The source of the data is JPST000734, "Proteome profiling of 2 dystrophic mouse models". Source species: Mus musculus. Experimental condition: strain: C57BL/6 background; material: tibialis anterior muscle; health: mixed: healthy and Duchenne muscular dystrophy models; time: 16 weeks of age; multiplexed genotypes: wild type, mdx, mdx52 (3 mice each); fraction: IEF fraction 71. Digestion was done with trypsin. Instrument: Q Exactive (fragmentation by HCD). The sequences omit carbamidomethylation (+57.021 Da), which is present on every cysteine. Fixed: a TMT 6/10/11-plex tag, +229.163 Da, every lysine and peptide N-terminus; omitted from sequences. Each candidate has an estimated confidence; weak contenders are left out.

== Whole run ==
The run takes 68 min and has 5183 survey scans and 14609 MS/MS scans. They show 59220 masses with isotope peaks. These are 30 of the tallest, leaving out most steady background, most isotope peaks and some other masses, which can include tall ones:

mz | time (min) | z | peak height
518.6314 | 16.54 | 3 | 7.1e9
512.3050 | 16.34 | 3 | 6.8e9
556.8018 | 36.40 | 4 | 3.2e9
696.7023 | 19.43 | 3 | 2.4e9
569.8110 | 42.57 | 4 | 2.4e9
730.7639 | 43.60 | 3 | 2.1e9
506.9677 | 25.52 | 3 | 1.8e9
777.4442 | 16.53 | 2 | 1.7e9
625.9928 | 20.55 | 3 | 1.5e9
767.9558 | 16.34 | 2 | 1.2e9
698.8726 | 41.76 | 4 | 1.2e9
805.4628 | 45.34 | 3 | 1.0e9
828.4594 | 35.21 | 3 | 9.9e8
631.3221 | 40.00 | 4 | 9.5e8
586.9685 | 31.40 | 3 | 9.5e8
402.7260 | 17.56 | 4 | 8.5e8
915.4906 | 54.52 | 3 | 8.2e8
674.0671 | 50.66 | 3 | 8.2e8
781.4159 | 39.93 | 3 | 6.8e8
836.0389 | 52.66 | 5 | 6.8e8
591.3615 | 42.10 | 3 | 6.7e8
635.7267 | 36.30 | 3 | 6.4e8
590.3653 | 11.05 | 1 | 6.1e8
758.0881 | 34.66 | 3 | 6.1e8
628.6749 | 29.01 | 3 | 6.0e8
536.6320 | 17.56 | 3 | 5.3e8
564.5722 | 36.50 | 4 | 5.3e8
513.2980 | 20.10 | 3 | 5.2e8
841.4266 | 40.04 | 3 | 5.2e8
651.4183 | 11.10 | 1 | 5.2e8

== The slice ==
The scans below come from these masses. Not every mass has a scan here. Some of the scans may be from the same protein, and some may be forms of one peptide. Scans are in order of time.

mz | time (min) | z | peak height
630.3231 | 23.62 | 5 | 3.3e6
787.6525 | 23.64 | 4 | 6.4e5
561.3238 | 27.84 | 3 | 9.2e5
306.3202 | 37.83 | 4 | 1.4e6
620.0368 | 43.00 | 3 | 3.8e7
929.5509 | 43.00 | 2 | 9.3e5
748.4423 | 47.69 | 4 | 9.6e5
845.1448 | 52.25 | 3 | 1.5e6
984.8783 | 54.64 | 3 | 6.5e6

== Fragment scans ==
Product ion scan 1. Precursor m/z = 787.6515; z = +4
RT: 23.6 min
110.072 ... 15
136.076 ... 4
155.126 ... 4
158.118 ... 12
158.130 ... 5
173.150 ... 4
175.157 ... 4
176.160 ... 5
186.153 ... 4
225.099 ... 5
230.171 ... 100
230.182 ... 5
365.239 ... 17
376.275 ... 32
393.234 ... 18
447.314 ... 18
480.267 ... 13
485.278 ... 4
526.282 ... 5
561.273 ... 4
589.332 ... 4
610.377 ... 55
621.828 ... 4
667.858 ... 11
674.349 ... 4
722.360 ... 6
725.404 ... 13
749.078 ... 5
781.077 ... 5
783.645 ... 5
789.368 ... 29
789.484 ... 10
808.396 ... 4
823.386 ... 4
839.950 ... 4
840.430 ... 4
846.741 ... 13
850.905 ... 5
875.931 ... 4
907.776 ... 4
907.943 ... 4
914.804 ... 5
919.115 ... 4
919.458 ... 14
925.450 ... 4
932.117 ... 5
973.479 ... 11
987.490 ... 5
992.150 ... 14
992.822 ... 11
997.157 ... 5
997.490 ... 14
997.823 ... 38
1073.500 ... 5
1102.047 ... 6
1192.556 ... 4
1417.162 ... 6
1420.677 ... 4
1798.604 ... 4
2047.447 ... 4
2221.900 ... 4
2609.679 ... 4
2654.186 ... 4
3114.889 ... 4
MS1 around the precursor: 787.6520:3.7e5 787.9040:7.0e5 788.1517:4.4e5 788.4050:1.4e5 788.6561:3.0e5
Interpretation: YSHGDSTKLEESNASSRDDYAK, 99%
Source protein: Protein phosphatase 1 regulatory subunit 3A (Ppp1r3a, Q99MR9)
Fragment ions:
110.072 ... 15 Imm-H
136.076 ... 4 Imm-Y
155.126 ... 4 n/a
158.118 ... 12 n/a
158.130 ... 5 n/a
173.150 ... 4 n/a
175.157 ... 4 n/a
176.160 ... 5 n/a
186.153 ... 4 n/a
225.099 ... 5 internal SH
230.171 ... 100 cleaved tag
230.182 ... 5 n/a
365.239 ... 17 a(1)
376.275 ... 32 y(1)
393.234 ... 18 b(1)
447.314 ... 18 y(2)
480.267 ... 13 b(2)
485.278 ... 4 n/a
526.282 ... 5 b(10)^3+
561.273 ... 4 n/a
589.332 ... 4 a(3)
610.377 ... 55 y(3)
621.828 ... 4 n/a
667.858 ... 11 b(8)^2+
674.349 ... 4 b(4)
722.360 ... 6 n/a
725.404 ... 13 y(4)
749.078 ... 5 n/a
781.077 ... 5 n/a
783.645 ... 5 n/a
789.368 ... 29 b(5)
789.484 ... 10 n/a
808.396 ... 4 b(18)^3+
823.386 ... 4 n/a
839.950 ... 4 n/a
840.430 ... 4 y(5)
846.741 ... 13 b(19)^3+
850.905 ... 5 y(13)^2+
875.931 ... 4 n/a
907.776 ... 4 n/a
907.943 ... 4 n/a
914.804 ... 5 n/a
919.115 ... 4 y(21)^3+
919.458 ... 14 n/a
925.450 ... 4 n/a
932.117 ... 5 n/a
973.479 ... 11 n/a
987.490 ... 5 n/a
992.150 ... 14 n/a
992.822 ... 11 n/a
997.157 ... 5 n/a
997.490 ... 14 n/a
997.823 ... 38 n/a
1073.500 ... 5 n/a
1102.047 ... 6 n/a
1192.556 ... 4 n/a
1417.162 ... 6 n/a
1420.677 ... 4 n/a
1798.604 ... 4 n/a
2047.447 ... 4 n/a
2221.900 ... 4 n/a
2609.679 ... 4 n/a
2654.186 ... 4 n/a
3114.889 ... 4 n/a

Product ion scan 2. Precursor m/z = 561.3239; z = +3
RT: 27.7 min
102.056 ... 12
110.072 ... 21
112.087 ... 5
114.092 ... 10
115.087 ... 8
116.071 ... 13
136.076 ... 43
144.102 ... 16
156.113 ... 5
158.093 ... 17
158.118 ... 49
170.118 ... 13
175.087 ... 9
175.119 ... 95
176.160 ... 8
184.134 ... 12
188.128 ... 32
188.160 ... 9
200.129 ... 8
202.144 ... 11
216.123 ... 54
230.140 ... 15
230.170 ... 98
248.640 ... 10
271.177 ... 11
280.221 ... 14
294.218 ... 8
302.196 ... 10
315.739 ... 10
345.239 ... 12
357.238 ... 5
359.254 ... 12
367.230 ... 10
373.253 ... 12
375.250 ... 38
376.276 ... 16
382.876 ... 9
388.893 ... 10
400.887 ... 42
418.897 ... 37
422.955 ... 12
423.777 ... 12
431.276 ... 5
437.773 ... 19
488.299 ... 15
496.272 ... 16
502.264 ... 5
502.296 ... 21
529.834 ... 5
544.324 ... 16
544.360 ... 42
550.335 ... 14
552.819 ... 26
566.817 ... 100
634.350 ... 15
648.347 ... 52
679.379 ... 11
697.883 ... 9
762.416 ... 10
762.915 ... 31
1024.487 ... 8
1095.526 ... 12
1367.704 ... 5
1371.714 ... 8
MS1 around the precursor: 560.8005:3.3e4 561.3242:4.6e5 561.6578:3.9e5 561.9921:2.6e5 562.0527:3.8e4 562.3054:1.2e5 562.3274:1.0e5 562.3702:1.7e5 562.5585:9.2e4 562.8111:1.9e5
Interpretation: KASEEEYVIR, 99%
Source protein: Rho guanine nucleotide exchange factor 6 (Arhgef6, Q8K4I3)
Fragment ions:
102.056 ... 12 Imm-E
110.072 ... 21 n/a
112.087 ... 5 Imm-R-NH3
114.092 ... 10 n/a
115.087 ... 8 n/a
116.071 ... 13 n/a
136.076 ... 43 Imm-Y
144.102 ... 16 n/a
156.113 ... 5 n/a
158.093 ... 17 y(1)-NH3
158.118 ... 49 n/a
170.118 ... 13 n/a
175.087 ... 9 n/a
175.119 ... 95 y(1)
176.160 ... 8 n/a
184.134 ... 12 n/a
188.128 ... 32 n/a
188.160 ... 9 n/a
200.129 ... 8 n/a
202.144 ... 11 n/a
216.123 ... 54 n/a
230.140 ... 15 n/a
230.170 ... 98 cleaved tag
248.640 ... 10 n/a
271.177 ... 11 y(2)-NH3
280.221 ... 14 n/a
294.218 ... 8 b(1)^2+
302.196 ... 10 n/a
315.739 ... 10 n/a
345.239 ... 12 n/a
357.238 ... 5 n/a
359.254 ... 12 n/a
367.230 ... 10 n/a
373.253 ... 12 b(3)^2+
375.250 ... 38 n/a
376.276 ... 16 n/a
382.876 ... 9 n/a
388.893 ... 10 n/a
400.887 ... 42 n/a
418.897 ... 37 n/a
422.955 ... 12 n/a
423.777 ... 12 n/a
431.276 ... 5 n/a
437.773 ... 19 b(4)^2+
488.299 ... 15 n/a
496.272 ... 16 n/a
502.264 ... 5 n/a
502.296 ... 21 b(5)^2+
529.834 ... 5 n/a
544.324 ... 16 n/a
544.360 ... 42 n/a
550.335 ... 14 y(4)
552.819 ... 26 n/a
566.817 ... 100 b(6)^2+
634.350 ... 15 n/a
648.347 ... 52 b(7)^2+
679.379 ... 11 y(5)
697.883 ... 9 b(8)^2+
762.416 ... 10 n/a
762.915 ... 31 n/a
1024.487 ... 8 y(8)
1095.526 ... 12 y(9)
1367.704 ... 5 n/a
1371.714 ... 8 n/a

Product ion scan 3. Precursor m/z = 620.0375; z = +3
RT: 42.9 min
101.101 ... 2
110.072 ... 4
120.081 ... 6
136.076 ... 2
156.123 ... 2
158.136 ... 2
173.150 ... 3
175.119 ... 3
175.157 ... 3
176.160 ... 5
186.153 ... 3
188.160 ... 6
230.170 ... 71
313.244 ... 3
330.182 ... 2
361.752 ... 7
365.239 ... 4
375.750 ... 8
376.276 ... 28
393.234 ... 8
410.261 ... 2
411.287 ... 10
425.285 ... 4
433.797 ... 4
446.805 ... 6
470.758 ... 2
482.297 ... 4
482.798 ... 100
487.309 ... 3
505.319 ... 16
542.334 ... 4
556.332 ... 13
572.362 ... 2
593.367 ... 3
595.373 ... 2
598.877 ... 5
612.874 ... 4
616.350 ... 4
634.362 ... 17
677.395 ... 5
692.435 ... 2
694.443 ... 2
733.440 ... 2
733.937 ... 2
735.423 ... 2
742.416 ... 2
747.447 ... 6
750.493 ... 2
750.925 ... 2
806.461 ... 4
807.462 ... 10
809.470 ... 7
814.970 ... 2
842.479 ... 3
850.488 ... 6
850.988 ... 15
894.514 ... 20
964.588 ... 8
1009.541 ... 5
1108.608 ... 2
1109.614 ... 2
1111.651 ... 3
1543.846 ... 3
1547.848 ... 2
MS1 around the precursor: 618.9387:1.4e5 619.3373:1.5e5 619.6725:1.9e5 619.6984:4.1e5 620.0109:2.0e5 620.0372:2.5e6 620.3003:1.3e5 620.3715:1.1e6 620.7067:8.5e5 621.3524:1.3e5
Interpretation: YKVDFIEEK, 99%
Source protein: Large ribosomal subunit protein mL39 (Mrpl39, Q9JKF7)
Fragment ions:
101.101 ... 2 n/a
110.072 ... 4 n/a
120.081 ... 6 Imm-F
136.076 ... 2 Imm-Y
156.123 ... 2 n/a
158.136 ... 2 n/a
173.150 ... 3 n/a
175.119 ... 3 n/a
175.157 ... 3 n/a
176.160 ... 5 n/a
186.153 ... 3 n/a
188.160 ... 6 n/a
230.170 ... 71 cleaved tag
313.244 ... 3 n/a
330.182 ... 2 n/a
361.752 ... 7 n/a
365.239 ... 4 a(1)
375.750 ... 8 b(2)^2+
376.276 ... 28 y(1)
393.234 ... 8 b(1)
410.261 ... 2 n/a
411.287 ... 10 n/a
425.285 ... 4 b(3)^2+
433.797 ... 4 n/a
446.805 ... 6 n/a
470.758 ... 2 n/a
482.297 ... 4 n/a
482.798 ... 100 b(4)^2+
487.309 ... 3 y(2)-H2O
505.319 ... 16 y(2)
542.334 ... 4 n/a
556.332 ... 13 b(5)^2+
572.362 ... 2 internal KVD
593.367 ... 3 n/a
595.373 ... 2 n/a
598.877 ... 5 n/a
612.874 ... 4 b(6)^2+
616.350 ... 4 y(3)-H2O
634.362 ... 17 y(3)
677.395 ... 5 b(7)^2+
692.435 ... 2 n/a
694.443 ... 2 n/a
733.440 ... 2 y(8)^2+
733.937 ... 2 y(8)^2+ isotope
735.423 ... 2 n/a
742.416 ... 2 n/a
747.447 ... 6 y(4)
750.493 ... 2 b(2)
750.925 ... 2 n/a
806.461 ... 4 n/a
807.462 ... 10 n/a
809.470 ... 7 n/a
814.970 ... 2 n/a
842.479 ... 3 n/a
850.488 ... 6 n/a
850.988 ... 15 n/a
894.514 ... 20 y(5)
964.588 ... 8 b(4)
1009.541 ... 5 y(6)
1108.608 ... 2 y(7)
1109.614 ... 2 y(7) isotope
1111.651 ... 3 b(5)
1543.846 ... 3 n/a
1547.848 ... 2 n/a

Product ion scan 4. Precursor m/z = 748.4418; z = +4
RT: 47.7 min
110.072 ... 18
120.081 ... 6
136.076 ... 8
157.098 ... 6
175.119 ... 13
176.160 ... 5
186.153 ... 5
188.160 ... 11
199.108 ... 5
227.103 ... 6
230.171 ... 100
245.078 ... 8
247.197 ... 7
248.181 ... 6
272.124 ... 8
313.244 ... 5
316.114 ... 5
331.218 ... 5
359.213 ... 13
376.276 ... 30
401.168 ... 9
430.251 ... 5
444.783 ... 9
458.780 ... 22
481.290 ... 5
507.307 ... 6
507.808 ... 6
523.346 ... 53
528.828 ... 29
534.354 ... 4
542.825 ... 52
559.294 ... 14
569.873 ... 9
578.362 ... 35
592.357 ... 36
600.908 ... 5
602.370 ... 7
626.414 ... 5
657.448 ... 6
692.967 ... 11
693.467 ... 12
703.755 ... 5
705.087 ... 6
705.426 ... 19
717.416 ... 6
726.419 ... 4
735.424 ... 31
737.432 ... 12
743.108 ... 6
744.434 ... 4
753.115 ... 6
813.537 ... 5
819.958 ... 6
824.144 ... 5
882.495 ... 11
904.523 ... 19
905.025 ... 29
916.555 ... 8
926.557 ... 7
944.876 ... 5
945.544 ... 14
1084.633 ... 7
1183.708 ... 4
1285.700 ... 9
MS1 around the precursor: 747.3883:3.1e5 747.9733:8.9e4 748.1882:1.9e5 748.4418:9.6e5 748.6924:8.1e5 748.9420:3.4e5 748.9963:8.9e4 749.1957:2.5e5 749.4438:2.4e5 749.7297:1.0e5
Interpretation: EAEKPAVPETAGIKFPDFK, 99%
Source protein: DNA methyltransferase 1-associated protein 1 (Dmap1, Q9JI44)
Fragment ions:
110.072 ... 18 n/a
120.081 ... 6 Imm-F
136.076 ... 8 n/a
157.098 ... 6 n/a
175.119 ... 13 n/a
176.160 ... 5 n/a
186.153 ... 5 n/a
188.160 ... 11 n/a
199.108 ... 5 internal PE-CO
227.103 ... 6 internal PE
230.171 ... 100 cleaved tag
245.078 ... 8 n/a
247.197 ... 7 n/a
248.181 ... 6 n/a
272.124 ... 8 n/a
313.244 ... 5 n/a
316.114 ... 5 n/a
331.218 ... 5 a(1)
359.213 ... 13 b(1)
376.276 ... 30 y(1)
401.168 ... 9 n/a
430.251 ... 5 b(2)
444.783 ... 9 n/a
458.780 ... 22 b(4)^2+
481.290 ... 5 n/a
507.307 ... 6 b(5)^2+
507.808 ... 6 b(5)^2+ isotope
523.346 ... 53 y(2)
528.828 ... 29 n/a
534.354 ... 4 n/a
542.825 ... 52 b(6)^2+
559.294 ... 14 b(3)
569.873 ... 9 n/a
578.362 ... 35 n/a
592.357 ... 36 b(7)^2+
600.908 ... 5 n/a
602.370 ... 7 n/a
626.414 ... 5 n/a
657.448 ... 6 n/a
692.967 ... 11 n/a
693.467 ... 12 n/a
703.755 ... 5 b(14)^3+
705.087 ... 6 n/a
705.426 ... 19 y(8)^2+
717.416 ... 6 y(4)-H2O
726.419 ... 4 n/a
735.424 ... 31 y(4)
737.432 ... 12 n/a
743.108 ... 6 n/a
744.434 ... 4 n/a
753.115 ... 6 n/a
813.537 ... 5 n/a
819.958 ... 6 b(12)^2+
824.144 ... 5 n/a
882.495 ... 11 y(5)
904.523 ... 19 y(12)^2+
905.025 ... 29 y(12)^2+ isotope
916.555 ... 8 b(4)
926.557 ... 7 n/a
944.876 ... 5 n/a
945.544 ... 14 y(13)-NH3^2+
1084.633 ... 7 b(6)
1183.708 ... 4 b(7)
1285.700 ... 9 n/a

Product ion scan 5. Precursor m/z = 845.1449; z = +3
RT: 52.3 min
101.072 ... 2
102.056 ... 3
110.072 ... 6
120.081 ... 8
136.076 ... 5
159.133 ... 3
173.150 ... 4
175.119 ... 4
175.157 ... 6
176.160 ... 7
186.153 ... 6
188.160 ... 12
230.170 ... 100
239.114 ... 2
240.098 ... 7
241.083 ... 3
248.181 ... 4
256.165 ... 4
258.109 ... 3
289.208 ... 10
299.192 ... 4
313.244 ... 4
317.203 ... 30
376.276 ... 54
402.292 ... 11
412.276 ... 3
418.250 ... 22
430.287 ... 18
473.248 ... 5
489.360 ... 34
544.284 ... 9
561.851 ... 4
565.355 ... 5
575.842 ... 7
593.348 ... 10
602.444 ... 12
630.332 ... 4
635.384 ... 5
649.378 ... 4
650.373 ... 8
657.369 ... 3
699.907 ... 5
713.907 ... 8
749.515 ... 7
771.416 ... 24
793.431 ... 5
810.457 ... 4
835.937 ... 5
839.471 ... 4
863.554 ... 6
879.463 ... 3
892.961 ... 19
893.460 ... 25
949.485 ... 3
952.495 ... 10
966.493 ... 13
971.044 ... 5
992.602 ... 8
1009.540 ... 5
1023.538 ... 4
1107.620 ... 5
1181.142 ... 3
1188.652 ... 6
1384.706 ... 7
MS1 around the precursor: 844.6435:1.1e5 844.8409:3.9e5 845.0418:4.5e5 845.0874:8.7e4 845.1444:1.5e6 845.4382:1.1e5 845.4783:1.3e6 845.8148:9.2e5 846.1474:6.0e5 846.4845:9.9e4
Interpretation: SIYGE(me)KFEDENFILK, 90%
Source protein: Peptidyl-prolyl cis-trans isomerase A (Ppia, P17742)
Fragment ions:
101.072 ... 2 n/a
102.056 ... 3 Imm-E
110.072 ... 6 n/a
120.081 ... 8 Imm-F
136.076 ... 5 Imm-Y
159.133 ... 3 n/a
173.150 ... 4 n/a
175.119 ... 4 n/a
175.157 ... 6 n/a
176.160 ... 7 n/a
186.153 ... 6 n/a
188.160 ... 12 n/a
230.170 ... 100 cleaved tag
239.114 ... 2 n/a
240.098 ... 7 n/a
241.083 ... 3 n/a
248.181 ... 4 n/a
256.165 ... 4 n/a
258.109 ... 3 n/a
289.208 ... 10 a(1)
299.192 ... 4 n/a
313.244 ... 4 n/a
317.203 ... 30 b(1)
376.276 ... 54 y(1)
402.292 ... 11 a(2)
412.276 ... 3 b(2)-H2O
418.250 ... 22 n/a
430.287 ... 18 b(2)
473.248 ... 5 n/a
489.360 ... 34 y(2)
544.284 ... 9 n/a
561.851 ... 4 n/a
565.355 ... 5 a(3)
575.842 ... 7 b(6)^2+
593.348 ... 10 b(3)
602.444 ... 12 y(3)
630.332 ... 4 n/a
635.384 ... 5 n/a
649.378 ... 4 b(7)^2+
650.373 ... 8 b(4)
657.369 ... 3 n/a
699.907 ... 5 n/a
713.907 ... 8 b(8)^2+
749.515 ... 7 y(4)
771.416 ... 24 b(9)^2+
793.431 ... 5 b(5)
810.457 ... 4 n/a
835.937 ... 5 b(10)^2+
839.471 ... 4 prec-NH3^3+
863.554 ... 6 y(5)
879.463 ... 3 n/a
892.961 ... 19 b(11)^2+
893.460 ... 25 b(11)^2+ isotope
949.485 ... 3 n/a
952.495 ... 10 n/a
966.493 ... 13 b(12)^2+
971.044 ... 5 y(12)^2+
992.602 ... 8 y(6)
1009.540 ... 5 n/a
1023.538 ... 4 n/a
1107.620 ... 5 y(7)
1181.142 ... 3 n/a
1188.652 ... 6 n/a
1384.706 ... 7 n/a

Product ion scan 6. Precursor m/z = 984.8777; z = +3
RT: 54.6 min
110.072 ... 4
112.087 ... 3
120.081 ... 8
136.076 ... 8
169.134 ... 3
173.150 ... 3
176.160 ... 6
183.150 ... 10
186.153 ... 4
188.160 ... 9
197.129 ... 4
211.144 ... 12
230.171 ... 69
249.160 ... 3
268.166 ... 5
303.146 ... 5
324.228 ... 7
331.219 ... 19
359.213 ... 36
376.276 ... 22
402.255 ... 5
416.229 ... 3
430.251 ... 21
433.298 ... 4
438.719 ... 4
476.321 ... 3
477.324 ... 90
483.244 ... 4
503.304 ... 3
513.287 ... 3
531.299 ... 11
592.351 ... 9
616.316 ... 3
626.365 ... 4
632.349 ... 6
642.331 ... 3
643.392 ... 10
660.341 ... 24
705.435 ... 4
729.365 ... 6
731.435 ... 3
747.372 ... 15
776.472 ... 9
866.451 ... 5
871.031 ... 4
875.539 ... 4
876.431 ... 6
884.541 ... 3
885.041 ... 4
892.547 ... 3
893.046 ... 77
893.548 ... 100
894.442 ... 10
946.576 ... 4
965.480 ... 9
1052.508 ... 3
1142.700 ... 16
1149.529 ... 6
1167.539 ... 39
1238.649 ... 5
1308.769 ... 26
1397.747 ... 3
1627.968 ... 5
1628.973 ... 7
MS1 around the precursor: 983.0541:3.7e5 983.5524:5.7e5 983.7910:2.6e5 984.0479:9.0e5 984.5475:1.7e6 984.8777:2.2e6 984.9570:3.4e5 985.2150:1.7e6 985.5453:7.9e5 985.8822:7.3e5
Interpretation: EATESFASDPILYRPVAVALDTK with an M+1 precursor, 90%
Source protein: Pyruvate kinase PKM (Pkm, P52480)
Fragment ions:
110.072 ... 4 n/a
112.087 ... 3 Imm-R-NH3
120.081 ... 8 Imm-F
136.076 ... 8 Imm-Y
169.134 ... 3 internal PV-CO
173.150 ... 3 n/a
176.160 ... 6 n/a
183.150 ... 10 internal PI-CO
186.153 ... 4 n/a
188.160 ... 9 n/a
197.129 ... 4 internal PV
211.144 ... 12 internal PI
230.171 ... 69 cleaved tag
249.160 ... 3 n/a
268.166 ... 5 internal PVA
303.146 ... 5 n/a
324.228 ... 7 internal PIL
331.219 ... 19 a(1)
359.213 ... 36 b(1)
376.276 ... 22 y(1)
402.255 ... 5 a(2)
416.229 ... 3 n/a
430.251 ... 21 b(2)
433.298 ... 4 n/a
438.719 ... 4 n/a
476.321 ... 3 n/a
477.324 ... 90 y(2)
483.244 ... 4 n/a
503.304 ... 3 a(3)
513.287 ... 3 b(3)-H2O
531.299 ... 11 b(3)
592.351 ... 9 y(3)
616.316 ... 3 n/a
626.365 ... 4 n/a
632.349 ... 6 a(4)
642.331 ... 3 b(4)-H2O
643.392 ... 10 internal PILYR
660.341 ... 24 b(4)
705.435 ... 4 y(4)
729.365 ... 6 b(5)-H2O
731.435 ... 3 y(11)^2+
747.372 ... 15 b(5)
776.472 ... 9 y(5)
866.451 ... 5 a(6)
871.031 ... 4 n/a
875.539 ... 4 y(6)
876.431 ... 6 b(6)-H2O
884.541 ... 3 y(14)-NH3^2+
885.041 ... 4 y(14)-NH3^2+ isotope
892.547 ... 3 n/a
893.046 ... 77 y(14)^2+
893.548 ... 100 y(14)^2+ isotope
894.442 ... 10 b(6)
946.576 ... 4 y(7)
965.480 ... 9 b(7)
1052.508 ... 3 b(8)
1142.700 ... 16 y(9)
1149.529 ... 6 b(9)-H2O
1167.539 ... 39 b(9)
1238.649 ... 5 n/a
1308.769 ... 26 n/a
1397.747 ... 3 n/a
1627.968 ... 5 n/a
1628.973 ... 7 n/a

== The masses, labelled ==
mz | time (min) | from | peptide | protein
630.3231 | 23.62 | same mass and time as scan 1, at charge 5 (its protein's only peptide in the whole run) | YSHGDSTKLEESNASSRDDYAK | Ppp1r3a (rests on one peptide)
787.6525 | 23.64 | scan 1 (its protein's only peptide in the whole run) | YSHGDSTKLEESNASSRDDYAK | Ppp1r3a (rests on one peptide)
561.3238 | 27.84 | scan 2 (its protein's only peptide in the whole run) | KASEEEYVIR | Arhgef6 (rests on one peptide)
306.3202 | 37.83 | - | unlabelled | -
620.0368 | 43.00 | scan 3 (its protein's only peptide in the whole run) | YKVDFIEEK | Mrpl39 (rests on one peptide)
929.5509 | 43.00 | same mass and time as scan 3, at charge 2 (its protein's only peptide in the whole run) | YKVDFIEEK | Mrpl39 (rests on one peptide)
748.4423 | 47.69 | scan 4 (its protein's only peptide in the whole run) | EAEKPAVPETAGIKFPDFK | Dmap1 (rests on one peptide)
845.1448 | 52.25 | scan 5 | SIYGE(me)KFEDENFILK | Ppia
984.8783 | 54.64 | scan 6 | EATESFASDPILYRPVAVALDTK with an M+1 precursor | Pkm